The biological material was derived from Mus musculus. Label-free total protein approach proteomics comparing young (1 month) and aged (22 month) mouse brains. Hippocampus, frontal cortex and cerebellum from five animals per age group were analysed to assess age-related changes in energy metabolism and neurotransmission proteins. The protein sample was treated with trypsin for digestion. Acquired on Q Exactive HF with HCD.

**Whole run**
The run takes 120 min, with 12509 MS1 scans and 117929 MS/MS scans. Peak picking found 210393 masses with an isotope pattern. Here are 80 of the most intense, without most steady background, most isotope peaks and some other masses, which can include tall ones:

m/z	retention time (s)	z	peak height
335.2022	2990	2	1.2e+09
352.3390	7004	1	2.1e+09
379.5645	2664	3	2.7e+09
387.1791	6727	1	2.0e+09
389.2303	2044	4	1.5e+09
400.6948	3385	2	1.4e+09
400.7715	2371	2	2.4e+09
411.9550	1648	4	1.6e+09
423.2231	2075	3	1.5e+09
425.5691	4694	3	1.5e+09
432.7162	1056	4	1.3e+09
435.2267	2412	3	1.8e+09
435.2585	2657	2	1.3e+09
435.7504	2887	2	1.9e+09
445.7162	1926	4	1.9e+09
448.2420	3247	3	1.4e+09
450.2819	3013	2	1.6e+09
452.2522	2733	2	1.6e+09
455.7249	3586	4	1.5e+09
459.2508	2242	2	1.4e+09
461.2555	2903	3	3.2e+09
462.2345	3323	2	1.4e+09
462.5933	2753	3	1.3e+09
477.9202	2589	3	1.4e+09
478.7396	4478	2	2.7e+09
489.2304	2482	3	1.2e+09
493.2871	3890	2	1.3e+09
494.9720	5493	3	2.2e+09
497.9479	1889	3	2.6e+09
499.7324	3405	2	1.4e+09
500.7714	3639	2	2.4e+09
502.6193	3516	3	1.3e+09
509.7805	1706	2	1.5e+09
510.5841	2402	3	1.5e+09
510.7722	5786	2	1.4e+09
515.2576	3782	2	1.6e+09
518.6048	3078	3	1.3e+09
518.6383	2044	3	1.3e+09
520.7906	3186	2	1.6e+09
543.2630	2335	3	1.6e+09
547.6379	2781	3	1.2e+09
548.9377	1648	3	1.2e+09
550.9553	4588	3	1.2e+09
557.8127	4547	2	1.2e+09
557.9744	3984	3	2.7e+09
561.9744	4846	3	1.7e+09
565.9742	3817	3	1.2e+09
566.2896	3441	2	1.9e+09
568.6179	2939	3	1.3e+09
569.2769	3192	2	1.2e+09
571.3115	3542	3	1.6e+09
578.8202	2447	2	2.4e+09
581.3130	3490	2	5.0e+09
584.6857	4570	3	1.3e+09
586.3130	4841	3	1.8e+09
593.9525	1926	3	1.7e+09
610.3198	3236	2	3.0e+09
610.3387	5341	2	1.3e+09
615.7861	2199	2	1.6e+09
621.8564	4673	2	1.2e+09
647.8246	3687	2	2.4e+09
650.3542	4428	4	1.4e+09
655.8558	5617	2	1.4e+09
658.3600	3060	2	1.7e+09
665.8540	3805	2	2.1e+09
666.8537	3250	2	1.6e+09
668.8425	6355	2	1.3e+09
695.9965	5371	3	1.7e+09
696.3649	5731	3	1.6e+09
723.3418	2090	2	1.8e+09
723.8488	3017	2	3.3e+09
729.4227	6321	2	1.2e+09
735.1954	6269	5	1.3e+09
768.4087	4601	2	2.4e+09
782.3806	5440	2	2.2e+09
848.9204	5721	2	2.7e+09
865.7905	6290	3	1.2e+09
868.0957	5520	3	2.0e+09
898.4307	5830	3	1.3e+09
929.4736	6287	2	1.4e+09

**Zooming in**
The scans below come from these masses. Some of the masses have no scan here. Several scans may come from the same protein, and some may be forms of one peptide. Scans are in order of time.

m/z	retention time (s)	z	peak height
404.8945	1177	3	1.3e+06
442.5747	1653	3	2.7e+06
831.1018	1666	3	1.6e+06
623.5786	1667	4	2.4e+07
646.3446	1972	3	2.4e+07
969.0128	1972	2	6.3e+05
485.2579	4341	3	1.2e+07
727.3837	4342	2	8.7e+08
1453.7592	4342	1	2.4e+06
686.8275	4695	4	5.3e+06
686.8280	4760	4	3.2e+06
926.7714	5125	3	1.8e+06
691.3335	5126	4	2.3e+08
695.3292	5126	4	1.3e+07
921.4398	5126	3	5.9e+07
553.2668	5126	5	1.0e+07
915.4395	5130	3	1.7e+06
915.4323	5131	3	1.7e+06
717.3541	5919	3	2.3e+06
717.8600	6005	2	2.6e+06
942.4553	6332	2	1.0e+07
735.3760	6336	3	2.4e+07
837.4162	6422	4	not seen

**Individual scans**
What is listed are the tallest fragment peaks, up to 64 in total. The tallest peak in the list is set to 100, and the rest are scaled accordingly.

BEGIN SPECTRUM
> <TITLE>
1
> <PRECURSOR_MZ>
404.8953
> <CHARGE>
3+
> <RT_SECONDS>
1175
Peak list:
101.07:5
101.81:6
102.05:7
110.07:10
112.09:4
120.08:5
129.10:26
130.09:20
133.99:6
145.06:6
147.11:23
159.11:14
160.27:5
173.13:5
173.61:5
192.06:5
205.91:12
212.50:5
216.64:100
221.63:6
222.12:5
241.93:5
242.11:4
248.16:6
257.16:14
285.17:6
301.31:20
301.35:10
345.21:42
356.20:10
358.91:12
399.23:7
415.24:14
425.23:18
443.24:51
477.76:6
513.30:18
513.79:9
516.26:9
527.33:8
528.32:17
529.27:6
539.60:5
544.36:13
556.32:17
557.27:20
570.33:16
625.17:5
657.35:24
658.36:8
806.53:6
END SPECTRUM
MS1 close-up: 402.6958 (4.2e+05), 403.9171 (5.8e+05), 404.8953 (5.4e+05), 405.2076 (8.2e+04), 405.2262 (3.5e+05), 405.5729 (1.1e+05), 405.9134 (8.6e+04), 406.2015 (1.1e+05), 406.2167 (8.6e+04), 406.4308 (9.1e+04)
Peak identities: Imm-Q = 101.07, Imm-R-NH3 = 112.09, y1-H2O = 129.10, y1-NH3 = 130.09, y1 = 147.11, b4 2+ = 222.12, y2 = 248.16, y5 2+ = 257.16, b2 = 285.17, y3 = 345.21, b3 = 356.20, a4 = 415.24, b4-H2O = 425.23, b4 = 443.24, y5 = 513.30, a5 = 528.32, b5 = 556.32, y6 = 570.33
Top candidate: RQASISGPAPTK [99%]
Protein: Synapsin-1 (Syn1, O88935)

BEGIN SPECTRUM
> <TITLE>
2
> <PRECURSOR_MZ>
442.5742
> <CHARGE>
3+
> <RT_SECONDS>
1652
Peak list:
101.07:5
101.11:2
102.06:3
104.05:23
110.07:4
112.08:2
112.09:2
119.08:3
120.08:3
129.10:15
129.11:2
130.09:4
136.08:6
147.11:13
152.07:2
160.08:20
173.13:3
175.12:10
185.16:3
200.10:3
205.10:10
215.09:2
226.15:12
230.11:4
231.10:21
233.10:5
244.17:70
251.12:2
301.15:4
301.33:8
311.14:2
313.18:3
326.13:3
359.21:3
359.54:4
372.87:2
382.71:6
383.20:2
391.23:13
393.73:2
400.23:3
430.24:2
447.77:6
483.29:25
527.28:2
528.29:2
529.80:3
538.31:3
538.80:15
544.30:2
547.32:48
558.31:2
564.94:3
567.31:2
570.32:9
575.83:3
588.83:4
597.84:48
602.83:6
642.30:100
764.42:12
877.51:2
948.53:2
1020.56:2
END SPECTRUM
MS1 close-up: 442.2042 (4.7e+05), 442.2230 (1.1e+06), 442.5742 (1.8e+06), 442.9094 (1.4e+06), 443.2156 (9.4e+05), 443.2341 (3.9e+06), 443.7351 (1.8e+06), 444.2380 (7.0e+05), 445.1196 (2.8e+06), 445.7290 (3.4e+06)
Peak identities: Imm-Q = 101.07, Imm-M = 104.05, Imm-R-NH3 = 112.09, Imm-R = 129.11, y1 = 175.12, a2 = 205.10, b2-H2O = 215.09, b2 = 233.10, TQA internal = 301.15, y6-NH3 2+ = 382.71, y3-NH3 = 383.20, y6 2+ = 391.23, y3 = 400.23, y7 2+ = 447.77, y8 2+ = 483.29, y4 = 528.29, y9-NH3 2+ = 538.80, y9 2+ = 547.32, y10-H2O 2+ = 588.83, y10 2+ = 597.84, y6-NH3 = 764.42, y7-NH3 = 877.51, y8-NH3 = 948.53
Top candidate: MTQALPRQPQR [99%]
Protein: Synapsin-1 (Syn1, O88935)

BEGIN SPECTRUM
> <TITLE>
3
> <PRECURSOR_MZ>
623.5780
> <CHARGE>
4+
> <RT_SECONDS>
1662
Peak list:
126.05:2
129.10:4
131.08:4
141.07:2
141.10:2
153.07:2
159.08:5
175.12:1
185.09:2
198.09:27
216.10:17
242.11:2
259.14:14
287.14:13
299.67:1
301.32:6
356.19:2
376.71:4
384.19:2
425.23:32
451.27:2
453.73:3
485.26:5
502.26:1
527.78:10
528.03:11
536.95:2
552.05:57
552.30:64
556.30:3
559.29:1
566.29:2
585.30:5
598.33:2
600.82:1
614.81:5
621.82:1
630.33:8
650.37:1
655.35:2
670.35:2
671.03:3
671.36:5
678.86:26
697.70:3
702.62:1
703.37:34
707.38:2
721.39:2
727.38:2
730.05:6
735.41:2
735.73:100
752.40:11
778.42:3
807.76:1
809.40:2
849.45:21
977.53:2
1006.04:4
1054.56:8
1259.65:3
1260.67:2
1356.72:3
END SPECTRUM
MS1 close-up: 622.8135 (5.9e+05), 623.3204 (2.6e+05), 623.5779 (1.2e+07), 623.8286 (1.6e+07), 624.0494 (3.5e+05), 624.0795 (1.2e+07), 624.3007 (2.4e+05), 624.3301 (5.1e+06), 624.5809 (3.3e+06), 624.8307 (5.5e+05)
Peak identities: a2 = 131.08, b2-H2O = 141.07, b2 = 159.08, y1 = 175.12, b3-H2O = 198.09, b3 = 216.10, y2-NH3 = 259.14, b4 = 287.14, y6 2+ = 299.67, y3-NH3 = 356.19, y8 2+ = 376.71, b5 = 384.19, y9 2+ = 425.23, PPQK internal = 451.27, y6 = 598.33, y13 2+ = 650.37, y7 = 655.35, y14-NH3 2+ = 670.35, y20 3+ = 671.03, y20 3+ M+1 = 671.36, y14 2+ = 678.86, y21 3+ = 703.37, y22 3+ = 735.73, y8 = 752.40, y24 3+ = 778.42, y9 = 849.45, y19 2+ = 977.53, y20 2+ = 1006.04, y21 2+ = 1054.56, y14 = 1356.72
Top candidate: ASGAPPGGQQRQGPPQKPPGPAGPTR [99%]
Protein: Synapsin-1 (Syn1, O88935)

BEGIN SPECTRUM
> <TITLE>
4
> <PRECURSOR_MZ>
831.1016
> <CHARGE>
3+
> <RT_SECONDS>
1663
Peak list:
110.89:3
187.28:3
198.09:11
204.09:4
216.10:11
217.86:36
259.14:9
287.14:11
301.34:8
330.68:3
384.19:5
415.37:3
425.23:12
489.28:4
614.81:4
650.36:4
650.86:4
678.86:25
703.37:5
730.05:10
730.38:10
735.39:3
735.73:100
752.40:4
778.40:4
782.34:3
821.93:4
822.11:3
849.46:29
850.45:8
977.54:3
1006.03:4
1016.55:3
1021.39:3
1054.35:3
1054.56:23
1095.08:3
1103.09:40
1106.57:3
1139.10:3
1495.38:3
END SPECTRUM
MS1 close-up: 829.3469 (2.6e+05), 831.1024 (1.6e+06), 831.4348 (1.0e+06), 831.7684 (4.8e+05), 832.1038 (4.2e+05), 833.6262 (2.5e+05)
Same neutral mass as scan 3, at another charge and at about the same time. The peaks in common include scan 3's b4, b5, y8, y9, y9 2+, y13 2+, y20 2+ and y21 2+.
Peak identities: b3-H2O = 198.09, b3 = 216.10, y2-NH3 = 259.14, b4 = 287.14, b5 = 384.19, y9 2+ = 425.23, y10 2+ = 489.28, y13 2+ = 650.36, y13 2+ M+1 = 650.86, y8-NH3 = 735.39, y8 = 752.40, b17 2+ = 821.93, y9 = 849.46, y10 = 977.54, y20 2+ = 1006.03, y21 2+ = 1054.56, y22 2+ = 1103.09
Top candidate: ASGAPPGGQQRQGPPQKPPGPAGPTR [90%]
Protein: Synapsin-1 (Syn1, O88935)

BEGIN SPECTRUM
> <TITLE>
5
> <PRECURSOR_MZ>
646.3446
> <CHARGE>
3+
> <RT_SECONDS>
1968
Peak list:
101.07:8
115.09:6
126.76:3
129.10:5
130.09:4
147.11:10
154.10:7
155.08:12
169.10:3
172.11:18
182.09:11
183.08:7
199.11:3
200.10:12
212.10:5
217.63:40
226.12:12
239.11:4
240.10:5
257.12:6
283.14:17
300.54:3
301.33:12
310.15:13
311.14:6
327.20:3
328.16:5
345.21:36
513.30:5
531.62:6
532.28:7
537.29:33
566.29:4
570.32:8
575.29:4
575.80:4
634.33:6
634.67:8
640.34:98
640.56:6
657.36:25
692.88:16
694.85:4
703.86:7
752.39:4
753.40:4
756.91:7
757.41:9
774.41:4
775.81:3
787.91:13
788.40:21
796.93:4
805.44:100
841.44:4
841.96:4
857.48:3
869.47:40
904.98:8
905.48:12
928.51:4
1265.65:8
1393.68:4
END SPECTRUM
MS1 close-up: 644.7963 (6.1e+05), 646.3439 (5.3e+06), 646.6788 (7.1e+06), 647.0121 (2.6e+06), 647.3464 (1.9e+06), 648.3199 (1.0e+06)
Against scan 1, the neutral mass is about 724.35 Da heavier. Recurring here: scan 1's y1, y3, y5 and y6.
Peak identities: a1 = 101.07, y1-H2O = 129.10, y1-NH3 = 130.09, y1 = 147.11, GP internal = 155.08, AP internal = 169.10, a2 = 172.11, b2-H2O = 182.09, b2-NH3 = 183.08, PT internal = 199.11, b2 = 200.10, PQ internal = 226.12, b3-H2O = 239.11, b3-NH3 = 240.10, b3 = 257.12, b4-H2O = 310.15, b4-NH3 = 311.14, y3-H2O = 327.20, b4 = 328.16, y3 = 345.21, y5 = 513.30, y6 = 570.32, b12-H2O 2+ = 575.29, precursor-H2O 3+ = 640.34, y7 = 657.36, y14 2+ = 692.88, b15-H2O 2+ = 703.86, b16-H2O 2+ = 752.39, y8-NH3 = 753.40, y15 2+ = 756.91, y15 2+ M+1 = 757.41, b17-H2O 2+ = 787.91, b17-NH3 2+ = 788.40, y16 2+ = 805.44, y9 = 857.48, y18 2+ = 869.47, y19 2+ = 904.98, y19 2+ M+1 = 905.48, y10 = 928.51
Top candidate: QAGAPQATRQASISGPAPTK [99%]
Protein: Synapsin-1 (Syn1, O88935)

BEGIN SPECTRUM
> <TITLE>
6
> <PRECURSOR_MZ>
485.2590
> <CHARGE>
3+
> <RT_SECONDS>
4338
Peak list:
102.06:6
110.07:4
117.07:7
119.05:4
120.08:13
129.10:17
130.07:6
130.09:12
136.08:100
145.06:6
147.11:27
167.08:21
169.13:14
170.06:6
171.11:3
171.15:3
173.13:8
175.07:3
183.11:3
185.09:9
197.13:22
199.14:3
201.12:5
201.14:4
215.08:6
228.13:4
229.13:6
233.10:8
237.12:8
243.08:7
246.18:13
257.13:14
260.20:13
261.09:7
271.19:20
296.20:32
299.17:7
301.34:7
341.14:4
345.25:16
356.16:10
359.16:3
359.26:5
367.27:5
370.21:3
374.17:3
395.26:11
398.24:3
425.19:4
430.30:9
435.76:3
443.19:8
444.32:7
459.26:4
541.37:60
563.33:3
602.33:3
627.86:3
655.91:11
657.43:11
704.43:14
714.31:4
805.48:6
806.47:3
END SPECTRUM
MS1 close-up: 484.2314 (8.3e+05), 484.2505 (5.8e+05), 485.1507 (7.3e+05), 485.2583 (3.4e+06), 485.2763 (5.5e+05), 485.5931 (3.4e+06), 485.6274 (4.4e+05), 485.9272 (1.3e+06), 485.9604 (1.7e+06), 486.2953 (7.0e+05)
Peak identities: a1 = 102.06, y1-H2O = 129.10, y1-NH3 = 130.09, Imm-Y = 136.08, y1 = 147.11, PV-CO internal = 169.13, VV-CO internal = 171.15, y3 2+ = 173.13, SS internal = 175.07, PV internal = 197.13, VV internal = 199.14, a2 = 233.10, b2-H2O = 243.08, y2 = 246.18, b2 = 261.09, y5 2+ = 271.19, PVV internal = 296.20, y3 = 345.25, b3-H2O = 356.16, b3 = 374.17, PVVV internal = 395.26, b4-H2O = 443.19, y4 = 444.32, YPVV internal = 459.26, y5 = 541.37, y6 = 704.43, y7 = 805.48
Top candidate: EMLSSTTYPVVVK [99%]
Protein: Synapsin-1 (Syn1, O88935)
Another precursor seems to contribute: GSSLRTPVNLAVLK (3+, m/z 485.63): b2 = 145.06, y2 = 260.20, y3 = 359.26, y4 = 430.30, b6 = 602.33, y6 = 657.43

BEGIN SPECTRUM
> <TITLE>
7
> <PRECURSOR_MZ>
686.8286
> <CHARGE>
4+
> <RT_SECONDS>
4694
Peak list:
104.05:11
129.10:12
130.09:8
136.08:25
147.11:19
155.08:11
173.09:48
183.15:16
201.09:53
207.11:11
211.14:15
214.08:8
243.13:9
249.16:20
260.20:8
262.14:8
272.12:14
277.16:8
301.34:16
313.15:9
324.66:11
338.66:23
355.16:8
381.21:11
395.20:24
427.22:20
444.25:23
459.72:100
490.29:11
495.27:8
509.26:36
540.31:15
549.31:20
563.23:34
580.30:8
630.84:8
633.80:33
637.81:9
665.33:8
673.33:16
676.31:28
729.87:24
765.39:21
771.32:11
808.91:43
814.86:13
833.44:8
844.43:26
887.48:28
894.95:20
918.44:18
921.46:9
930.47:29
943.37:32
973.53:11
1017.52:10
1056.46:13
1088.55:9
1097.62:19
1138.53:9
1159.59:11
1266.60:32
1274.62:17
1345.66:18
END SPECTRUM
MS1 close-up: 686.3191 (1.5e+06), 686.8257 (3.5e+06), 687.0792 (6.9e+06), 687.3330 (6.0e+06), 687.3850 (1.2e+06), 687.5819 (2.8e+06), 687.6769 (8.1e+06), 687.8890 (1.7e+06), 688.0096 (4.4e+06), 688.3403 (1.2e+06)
Peak identities: Imm-M = 104.05, y1-H2O = 129.10, y1-NH3 = 130.09, y1 = 147.11, y2 = 262.14, b6 2+ = 338.66, b7 2+ = 395.20, b8 2+ = 459.72, b9 2+ = 509.26, b5 = 563.23, y11 2+ = 633.80, b13-H2O 2+ = 665.33, b6 = 676.31, y6 = 771.32, y15 2+ = 814.86, b8 = 918.44, b18-NH3 2+ = 921.46, y8 = 943.37, b9 = 1017.52, y9 = 1056.46, y11 = 1266.60
Top candidate: D[-18.0106]GRDHIIEVVGSSMPLIGDHQDEDK [45%]; or DGRD[-18.0106]HIIEVVGSSMPLIGDHQDEDK [45%]
Protein: Synapsin-1 (Syn1, O88935)

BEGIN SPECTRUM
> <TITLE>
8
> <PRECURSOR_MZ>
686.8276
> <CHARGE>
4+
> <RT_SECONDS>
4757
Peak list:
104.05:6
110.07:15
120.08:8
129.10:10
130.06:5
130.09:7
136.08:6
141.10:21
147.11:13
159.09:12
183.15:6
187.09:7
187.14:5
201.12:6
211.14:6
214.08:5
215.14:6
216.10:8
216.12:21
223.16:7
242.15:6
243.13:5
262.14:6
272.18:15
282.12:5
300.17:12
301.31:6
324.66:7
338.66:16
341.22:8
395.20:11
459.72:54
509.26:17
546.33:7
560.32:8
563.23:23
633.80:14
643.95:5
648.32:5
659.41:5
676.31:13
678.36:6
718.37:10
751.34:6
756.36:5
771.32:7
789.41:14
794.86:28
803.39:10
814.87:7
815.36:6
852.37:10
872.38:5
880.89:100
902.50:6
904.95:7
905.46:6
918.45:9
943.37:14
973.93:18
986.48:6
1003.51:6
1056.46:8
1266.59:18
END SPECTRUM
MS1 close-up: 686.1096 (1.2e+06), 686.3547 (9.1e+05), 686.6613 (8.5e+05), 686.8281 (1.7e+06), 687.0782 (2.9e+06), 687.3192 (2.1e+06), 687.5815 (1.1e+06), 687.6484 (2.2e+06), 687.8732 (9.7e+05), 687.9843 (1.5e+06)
Peak identities: Imm-M = 104.05, Imm-H = 110.07, y1-H2O = 129.10, y1-NH3 = 130.09, y1 = 147.11, y3-H2O 2+ = 187.09, y2 = 262.14, b5 2+ = 282.12, b6 2+ = 338.66, b7 2+ = 395.20, b8 2+ = 459.72, b9 2+ = 509.26, b5 = 563.23, y11 2+ = 633.80, a6 = 648.32, b6 = 676.31, y6 = 771.32, b7 = 789.41, y15 2+ = 814.87, b8 = 918.45, y8 = 943.37, y9 = 1056.46, y11 = 1266.59
Top candidate: D[-18.0106]GRDHIIEVVGSSMPLIGDHQDEDK [45%]; or DGRD[-18.0106]HIIEVVGSSMPLIGDHQDEDK [45%]
Protein: Synapsin-1 (Syn1, O88935)

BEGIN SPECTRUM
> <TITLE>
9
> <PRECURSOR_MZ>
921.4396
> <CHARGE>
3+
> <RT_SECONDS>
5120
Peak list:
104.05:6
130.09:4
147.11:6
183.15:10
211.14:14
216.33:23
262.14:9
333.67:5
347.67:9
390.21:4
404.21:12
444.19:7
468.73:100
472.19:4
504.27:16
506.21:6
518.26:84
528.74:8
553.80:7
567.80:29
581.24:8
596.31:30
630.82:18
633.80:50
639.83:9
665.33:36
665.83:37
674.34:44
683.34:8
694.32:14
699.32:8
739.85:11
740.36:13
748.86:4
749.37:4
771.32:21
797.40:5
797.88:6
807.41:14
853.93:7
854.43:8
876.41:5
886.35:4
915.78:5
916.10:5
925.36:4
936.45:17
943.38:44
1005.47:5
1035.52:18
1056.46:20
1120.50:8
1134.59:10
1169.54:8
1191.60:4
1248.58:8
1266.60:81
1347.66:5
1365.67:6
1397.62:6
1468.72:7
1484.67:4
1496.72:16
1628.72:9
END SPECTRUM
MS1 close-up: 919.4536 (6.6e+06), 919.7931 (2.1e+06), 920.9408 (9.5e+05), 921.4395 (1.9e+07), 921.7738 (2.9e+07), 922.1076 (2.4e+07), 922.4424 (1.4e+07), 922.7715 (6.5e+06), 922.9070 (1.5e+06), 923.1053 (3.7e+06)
Peak identities: Imm-M = 104.05, y1-NH3 = 130.09, y1 = 147.11, PL-CO internal = 183.15, PL internal = 211.14, y2 = 262.14, b6 2+ = 347.67, b7 2+ = 404.21, b4 = 444.19, b8 2+ = 468.73, y8 2+ = 472.19, y4 = 506.21, b9 2+ = 518.26, y9 2+ = 528.74, b10 2+ = 567.80, b5 = 581.24, b11 2+ = 596.31, b12-H2O 2+ = 630.82, y11 2+ = 633.80, b12 2+ = 639.83, b13-H2O 2+ = 674.34, b13 2+ = 683.34, b6 = 694.32, y12 2+ = 699.32, b14-H2O 2+ = 739.85, b14-H2O 2+ M+1 = 740.36, b14 2+ = 748.86, b14 2+ M+1 = 749.37, y6 = 771.32, b7 = 807.41, b16 2+ = 853.93, b16 2+ M+1 = 854.43, y7 = 886.35, y8-H2O = 925.36, b8 = 936.45, y8 = 943.38, b9 = 1035.52, y9 = 1056.46, b10 = 1134.59, y10 = 1169.54, b11 = 1191.60, y11-H2O = 1248.58, y11 = 1266.60, b13-H2O = 1347.66, b13 = 1365.67, y12 = 1397.62, a14 = 1468.72, y13 = 1484.67, b14 = 1496.72, y15 = 1628.72
Top candidate: DGRDHIIEVVGSSMPLIGDHQDEDK [99%]
Protein: Synapsin-1 (Syn1, O88935)

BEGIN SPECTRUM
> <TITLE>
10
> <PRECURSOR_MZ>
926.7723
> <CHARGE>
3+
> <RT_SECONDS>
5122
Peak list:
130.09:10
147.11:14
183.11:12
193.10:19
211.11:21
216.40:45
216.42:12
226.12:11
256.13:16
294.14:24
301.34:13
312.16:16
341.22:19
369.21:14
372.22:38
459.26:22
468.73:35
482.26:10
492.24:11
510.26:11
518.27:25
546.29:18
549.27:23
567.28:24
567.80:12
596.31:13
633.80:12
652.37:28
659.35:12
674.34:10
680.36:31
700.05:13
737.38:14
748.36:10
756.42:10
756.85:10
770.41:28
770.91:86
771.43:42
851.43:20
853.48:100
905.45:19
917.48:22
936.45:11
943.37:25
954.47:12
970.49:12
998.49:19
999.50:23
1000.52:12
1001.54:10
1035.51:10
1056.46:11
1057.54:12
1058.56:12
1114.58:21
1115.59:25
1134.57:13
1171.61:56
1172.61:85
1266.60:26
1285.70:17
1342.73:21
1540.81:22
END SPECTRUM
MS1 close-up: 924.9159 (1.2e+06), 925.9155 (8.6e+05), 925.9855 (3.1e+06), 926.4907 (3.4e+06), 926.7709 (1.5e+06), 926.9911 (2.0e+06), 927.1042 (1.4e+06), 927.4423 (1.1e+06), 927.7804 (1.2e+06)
Relative to scan 9, this peptide measures about 16.00 Da heavier. Recurring here: that scan's b9 2+, b10 2+, b11 2+, y1, y8, y9, y11 and y11 2+. Shifted by that mass, divided by the ion's charge: that scan's b14 2+ to 756.85.
Peak identities: y1-NH3 = 130.09, y1 = 147.11, b8 2+ = 468.73, b9 2+ = 518.27, b10 2+ = 567.80, b11 2+ = 596.31, y11 2+ = 633.80, b13-H2O 2+ = 674.34, b14 2+ = 756.85, b8 = 936.45, y8 = 943.37, y9 = 1056.46, y11 = 1266.60
Top candidate: DGRDHIIEVVGSSM[+15.9949]PLIGDHQDEDK [90%]
Protein: Synapsin-1 (Syn1, O88935)

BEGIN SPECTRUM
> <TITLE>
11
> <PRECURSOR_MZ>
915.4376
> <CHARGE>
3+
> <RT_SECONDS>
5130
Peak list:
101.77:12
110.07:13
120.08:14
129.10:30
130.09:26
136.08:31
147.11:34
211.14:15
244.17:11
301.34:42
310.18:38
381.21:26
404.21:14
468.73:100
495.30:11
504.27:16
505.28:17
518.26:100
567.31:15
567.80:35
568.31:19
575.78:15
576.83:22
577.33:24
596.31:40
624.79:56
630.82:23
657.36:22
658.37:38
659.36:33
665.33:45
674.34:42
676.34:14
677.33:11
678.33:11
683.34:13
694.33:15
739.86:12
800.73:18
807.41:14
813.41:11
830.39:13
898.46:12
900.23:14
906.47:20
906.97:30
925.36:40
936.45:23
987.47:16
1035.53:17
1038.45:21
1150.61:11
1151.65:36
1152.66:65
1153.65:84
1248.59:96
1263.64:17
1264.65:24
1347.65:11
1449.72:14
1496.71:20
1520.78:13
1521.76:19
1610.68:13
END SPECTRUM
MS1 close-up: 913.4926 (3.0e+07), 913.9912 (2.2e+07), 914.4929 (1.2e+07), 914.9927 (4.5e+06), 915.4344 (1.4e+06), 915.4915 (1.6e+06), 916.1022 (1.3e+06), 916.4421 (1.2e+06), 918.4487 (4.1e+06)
Peak identities: Imm-H = 110.07, y1-H2O = 129.10, y1-NH3 = 130.09, y1 = 147.11, PL internal = 211.14, LIGD[-18.0106] internal = 381.21, b7 2+ = 404.21, b8 2+ = 468.73, b9 2+ = 518.26, b10 2+ = 567.80, b11 2+ = 596.31, y11 2+ = 624.79, b12-H2O 2+ = 630.82, b13-H2O 2+ = 674.34, b13 2+ = 683.34, b6 = 694.33, b14-H2O 2+ = 739.86, b7 = 807.41, y8 = 925.36, b8 = 936.45, b9 = 1035.53, y9 = 1038.45, y11 = 1248.59, b13-H2O = 1347.65, b14 = 1496.71, y15 = 1610.68
Top candidate: DGRDHIIEVVGSSMPLIGD[-18.0106]HQDEDK [10%]; or DGRDHIIEVVGSSMPLIGDHQD[-18.0106]EDK [10%]; or DGRDHIIEVVGSSMPLIGDHQDED[-18.0106]K [10%]
Protein: Synapsin-1 (Syn1, O88935), if the peptide is right

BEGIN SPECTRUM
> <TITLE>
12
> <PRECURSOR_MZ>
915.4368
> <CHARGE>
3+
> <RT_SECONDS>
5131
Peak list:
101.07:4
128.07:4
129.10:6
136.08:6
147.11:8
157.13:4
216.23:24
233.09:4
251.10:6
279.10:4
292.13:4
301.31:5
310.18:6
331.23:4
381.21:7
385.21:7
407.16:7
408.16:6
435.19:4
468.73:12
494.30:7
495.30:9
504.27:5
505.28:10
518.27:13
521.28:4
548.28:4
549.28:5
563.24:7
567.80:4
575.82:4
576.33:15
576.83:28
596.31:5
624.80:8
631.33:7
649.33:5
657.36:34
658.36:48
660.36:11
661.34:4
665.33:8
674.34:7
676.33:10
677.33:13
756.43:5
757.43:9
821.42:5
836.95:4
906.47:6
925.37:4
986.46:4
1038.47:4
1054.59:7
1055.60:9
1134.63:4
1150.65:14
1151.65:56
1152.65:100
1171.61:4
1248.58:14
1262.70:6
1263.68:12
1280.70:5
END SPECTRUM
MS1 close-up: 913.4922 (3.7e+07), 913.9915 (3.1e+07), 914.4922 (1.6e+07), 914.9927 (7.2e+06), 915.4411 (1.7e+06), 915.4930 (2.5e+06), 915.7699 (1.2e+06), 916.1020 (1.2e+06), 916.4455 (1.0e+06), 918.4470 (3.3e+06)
Peak identities: Imm-Q = 101.07, y1-H2O = 129.10, y1 = 147.11, b8 2+ = 468.73, b9 2+ = 518.27, b10 2+ = 567.80, b11 2+ = 596.31, y11 2+ = 624.80, b13-H2O 2+ = 674.34, y8 = 925.37, y11 = 1248.58
Top candidate: DGRDHIIEVVGSSMPLIGD[-18.0106]HQDEDK [10%]; or DGRDHIIEVVGSSMPLIGDHQD[-18.0106]EDK [10%]; or DGRDHIIEVVGSSMPLIGDHQDED[-18.0106]K [10%]
Protein: Synapsin-1 (Syn1, O88935), if the peptide is right

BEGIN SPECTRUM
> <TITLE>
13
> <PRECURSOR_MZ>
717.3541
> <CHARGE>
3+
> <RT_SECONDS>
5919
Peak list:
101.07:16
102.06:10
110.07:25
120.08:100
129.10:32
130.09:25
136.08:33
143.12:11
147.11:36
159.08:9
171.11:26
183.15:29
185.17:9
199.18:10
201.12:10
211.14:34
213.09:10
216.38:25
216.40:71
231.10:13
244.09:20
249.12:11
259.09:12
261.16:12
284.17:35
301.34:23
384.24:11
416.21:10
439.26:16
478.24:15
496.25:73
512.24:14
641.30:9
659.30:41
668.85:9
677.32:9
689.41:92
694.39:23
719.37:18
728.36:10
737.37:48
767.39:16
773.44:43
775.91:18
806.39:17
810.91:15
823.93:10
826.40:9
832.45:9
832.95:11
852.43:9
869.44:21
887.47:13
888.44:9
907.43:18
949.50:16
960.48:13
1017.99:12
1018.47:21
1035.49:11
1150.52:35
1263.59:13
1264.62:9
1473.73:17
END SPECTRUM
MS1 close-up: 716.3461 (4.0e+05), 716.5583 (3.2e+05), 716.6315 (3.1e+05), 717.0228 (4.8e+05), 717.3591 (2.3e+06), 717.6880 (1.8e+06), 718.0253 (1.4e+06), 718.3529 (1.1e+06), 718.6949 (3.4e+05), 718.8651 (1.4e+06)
Peak identities: Imm-Q = 101.07, Imm-E = 102.06, Imm-H = 110.07, Imm-F = 120.08, y1-H2O = 129.10, y1-NH3 = 130.09, Imm-Y = 136.08, a2 = 143.12, y1 = 147.11, GT internal = 159.08, b2 = 171.11, PL-CO internal = 183.15, PL internal = 211.14, PN[+0.9840] internal = 213.09, TE internal = 231.10, DQ internal = 244.09, TF internal = 249.12, EE internal = 259.09, y2 = 284.17, PLID internal = 439.26, y4-H2O = 478.24, y4 = 496.25, b5-H2O = 512.24, y5 = 659.30, b6 = 677.32, y12-H2O 2+ = 728.36, y12 2+ = 737.37, y6 = 806.39, y13 2+ = 810.91, b8-H2O = 869.44, y7 = 907.43, y8-NH3 = 1018.47, y8 = 1035.49, y9 = 1150.52, y10 = 1263.59, y12 = 1473.73
Top candidate: LGTEEFPLIDQTFYPN[+0.9840]HK [98%]
Protein: Synapsin-1 (Syn1, O88935)

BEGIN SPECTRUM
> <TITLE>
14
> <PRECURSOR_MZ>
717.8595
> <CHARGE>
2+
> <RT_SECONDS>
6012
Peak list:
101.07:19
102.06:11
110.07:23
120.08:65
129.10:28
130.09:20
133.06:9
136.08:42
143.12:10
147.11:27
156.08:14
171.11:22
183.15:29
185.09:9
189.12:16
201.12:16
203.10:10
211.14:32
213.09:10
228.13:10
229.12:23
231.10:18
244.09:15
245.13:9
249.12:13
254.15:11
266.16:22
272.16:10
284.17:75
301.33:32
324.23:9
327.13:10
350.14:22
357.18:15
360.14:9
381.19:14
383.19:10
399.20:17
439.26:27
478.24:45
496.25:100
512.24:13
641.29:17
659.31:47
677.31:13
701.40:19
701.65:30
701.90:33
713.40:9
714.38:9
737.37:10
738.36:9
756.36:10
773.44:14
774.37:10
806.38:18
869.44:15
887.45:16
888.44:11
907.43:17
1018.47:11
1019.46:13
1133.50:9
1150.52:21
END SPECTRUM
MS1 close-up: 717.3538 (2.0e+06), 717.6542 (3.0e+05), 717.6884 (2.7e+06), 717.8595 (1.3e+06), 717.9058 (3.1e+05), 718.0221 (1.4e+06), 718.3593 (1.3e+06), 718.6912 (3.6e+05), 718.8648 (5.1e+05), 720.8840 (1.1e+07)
Peak identities: Imm-Q = 101.07, Imm-E = 102.06, Imm-F = 120.08, y2-H2O = 171.11, y2 = 189.12, a2 = 201.12, b2 = 229.12, b3 = 357.18, b9 = 1019.46, b10 = 1133.50
Top candidate: VEQAEFSDLNLVA [70%]
Protein: Synapsin-1 (Syn1, O88935), if the peptide is right

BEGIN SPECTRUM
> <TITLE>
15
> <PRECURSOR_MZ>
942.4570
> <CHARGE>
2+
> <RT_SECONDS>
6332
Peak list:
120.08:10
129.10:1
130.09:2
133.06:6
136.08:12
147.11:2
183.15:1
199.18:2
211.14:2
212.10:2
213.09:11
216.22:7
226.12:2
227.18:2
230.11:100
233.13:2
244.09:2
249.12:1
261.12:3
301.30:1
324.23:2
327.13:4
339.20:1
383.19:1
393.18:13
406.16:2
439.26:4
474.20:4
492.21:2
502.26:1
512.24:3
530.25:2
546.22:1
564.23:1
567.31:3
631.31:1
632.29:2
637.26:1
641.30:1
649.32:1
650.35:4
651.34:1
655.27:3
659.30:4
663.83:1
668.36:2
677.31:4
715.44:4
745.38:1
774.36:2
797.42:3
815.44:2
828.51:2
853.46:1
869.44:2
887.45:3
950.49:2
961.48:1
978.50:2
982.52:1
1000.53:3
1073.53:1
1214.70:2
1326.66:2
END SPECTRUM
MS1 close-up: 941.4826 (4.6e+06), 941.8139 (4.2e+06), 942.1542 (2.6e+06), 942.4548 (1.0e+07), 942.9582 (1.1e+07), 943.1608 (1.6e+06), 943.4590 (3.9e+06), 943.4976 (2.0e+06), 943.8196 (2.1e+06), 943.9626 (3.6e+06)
Compared with scan 13, this peptide measures about 266.14 Da lighter. The peaks in common include scan 13's b6. Moved by the same mass: scan 13's y4 to 230.11 (y2 here), y7 to 641.30 (y5 here).
Peak identities: Imm-F = 120.08, y1 = 133.06, Imm-Y = 136.08, PL-CO internal = 183.15, LI-CO internal = 199.18, PL internal = 211.14, y2-H2O = 212.10, y2-NH3 = 213.09, LI internal = 227.18, y2 = 230.11, YP-CO internal = 233.13, DQ internal = 244.09, TF internal = 249.12, YP internal = 261.12, PLI internal = 324.23, b4-H2O = 383.19, y3 = 393.18, EEF internal = 406.16, PLID internal = 439.26, DQTF internal = 492.21, b5-H2O = 512.24, b5 = 530.25, PLIDQ internal = 567.31, y5 = 641.30, a6 = 649.32, b6-H2O = 659.30, PLIDQT internal = 668.36, b6 = 677.31, b7 = 774.36, b8-H2O = 869.44, b8 = 887.45, b9-H2O = 982.52, b9 = 1000.53, b12-H2O = 1326.66
Top candidate: LGTEEFPLIDQTFYPN [99%]
Protein: Synapsin-1 (Syn1, O88935)

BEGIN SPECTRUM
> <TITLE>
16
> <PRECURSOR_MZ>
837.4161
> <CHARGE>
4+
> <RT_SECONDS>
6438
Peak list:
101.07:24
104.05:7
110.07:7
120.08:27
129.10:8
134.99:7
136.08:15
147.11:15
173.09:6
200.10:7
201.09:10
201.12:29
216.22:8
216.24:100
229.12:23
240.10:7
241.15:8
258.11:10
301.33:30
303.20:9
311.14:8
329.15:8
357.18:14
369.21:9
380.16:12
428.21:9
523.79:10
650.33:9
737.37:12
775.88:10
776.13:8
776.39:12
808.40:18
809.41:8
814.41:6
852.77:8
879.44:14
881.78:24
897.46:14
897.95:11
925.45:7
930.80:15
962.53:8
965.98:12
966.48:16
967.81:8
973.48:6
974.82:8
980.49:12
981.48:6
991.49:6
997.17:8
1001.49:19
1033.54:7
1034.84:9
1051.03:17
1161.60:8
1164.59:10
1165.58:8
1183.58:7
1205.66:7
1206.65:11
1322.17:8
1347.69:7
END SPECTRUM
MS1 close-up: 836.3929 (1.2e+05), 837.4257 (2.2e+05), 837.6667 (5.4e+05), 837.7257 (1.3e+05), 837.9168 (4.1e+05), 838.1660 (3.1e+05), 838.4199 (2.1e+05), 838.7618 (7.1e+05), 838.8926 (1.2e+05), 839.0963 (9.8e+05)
Peak identities: Imm-Q = 101.07, Imm-M = 104.05, Imm-H = 110.07, Imm-F = 120.08, y1-H2O = 129.10, y1 = 147.11, a2 = 201.12, b2 = 229.12, y3 = 303.20, EQA-H2O internal = 311.14, EQA internal = 329.15, b3 = 357.18, b4 = 428.21, y9 2+ = 523.79, y14 2+ = 776.39, y23 3+ = 814.41, y24 3+ = 852.77, y25 3+ = 881.78, y17 2+ = 897.46, y26 3+ = 930.80, y18 2+ = 965.98, y18 2+ M+1 = 966.48, y19 2+ = 1001.49, y20 2+ = 1051.03, y10 = 1161.60, y22 2+ = 1164.59, y25 2+ = 1322.17, y12 = 1347.69
Top candidate: VEQAEFSDLNLVAHANGGFSVDMEVLRN[+0.9840]GVK [90%]
Protein: Synapsin-1 (Syn1, O88935)

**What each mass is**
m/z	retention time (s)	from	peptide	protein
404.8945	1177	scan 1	RQASISGPAPTK	Syn1
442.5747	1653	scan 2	MTQALPRQPQR	Syn1
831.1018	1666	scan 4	ASGAPPGGQQRQGPPQKPPGPAGPTR	Syn1
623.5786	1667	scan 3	ASGAPPGGQQRQGPPQKPPGPAGPTR	Syn1
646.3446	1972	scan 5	QAGAPQATRQASISGPAPTK	Syn1
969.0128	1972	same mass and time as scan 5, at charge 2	QAGAPQATRQASISGPAPTK	Syn1
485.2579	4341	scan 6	EMLSSTTYPVVVK	Syn1
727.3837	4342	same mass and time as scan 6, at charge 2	EMLSSTTYPVVVK	Syn1
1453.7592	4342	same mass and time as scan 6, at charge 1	EMLSSTTYPVVVK	Syn1
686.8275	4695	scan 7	D[-18.0106]GRDHIIEVVGSSMPLIGDHQDEDK (site uncertain)	Syn1
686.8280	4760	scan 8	D[-18.0106]GRDHIIEVVGSSMPLIGDHQDEDK (site uncertain)	Syn1
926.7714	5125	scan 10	DGRDHIIEVVGSSM[+15.9949]PLIGDHQDEDK	Syn1
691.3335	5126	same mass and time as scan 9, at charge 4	DGRDHIIEVVGSSMPLIGDHQDEDK	Syn1
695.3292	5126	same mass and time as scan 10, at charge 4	DGRDHIIEVVGSSM[+15.9949]PLIGDHQDEDK	Syn1
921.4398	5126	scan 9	DGRDHIIEVVGSSMPLIGDHQDEDK	Syn1
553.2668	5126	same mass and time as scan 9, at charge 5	DGRDHIIEVVGSSMPLIGDHQDEDK	Syn1
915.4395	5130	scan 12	DGRDHIIEVVGSSMPLIGD[-18.0106]HQDEDK (only a guess)	Syn1, if the peptide is right
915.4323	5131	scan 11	DGRDHIIEVVGSSMPLIGD[-18.0106]HQDEDK (only a guess)	Syn1, if the peptide is right
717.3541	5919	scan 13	LGTEEFPLIDQTFYPN[+0.9840]HK	Syn1
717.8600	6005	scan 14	VEQAEFSDLNLVA (uncertain)	Syn1, if the peptide is right
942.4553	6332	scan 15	LGTEEFPLIDQTFYPN	Syn1
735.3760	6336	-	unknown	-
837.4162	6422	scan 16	VEQAEFSDLNLVAHANGGFSVDMEVLRN[+0.9840]GVK	Syn1

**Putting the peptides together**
- Scans 1, 2, 3, 4, 5, 6, 7, 8, 9, 10, 13, 15 and 16: 9 peptides of Synapsin-1 (Syn1, O88935). These scans cover residues 143-173, 239-269, 379-403, 414-424 and 557-602 of its 706 residues. Scans 11, 12 and 14 may belong here too.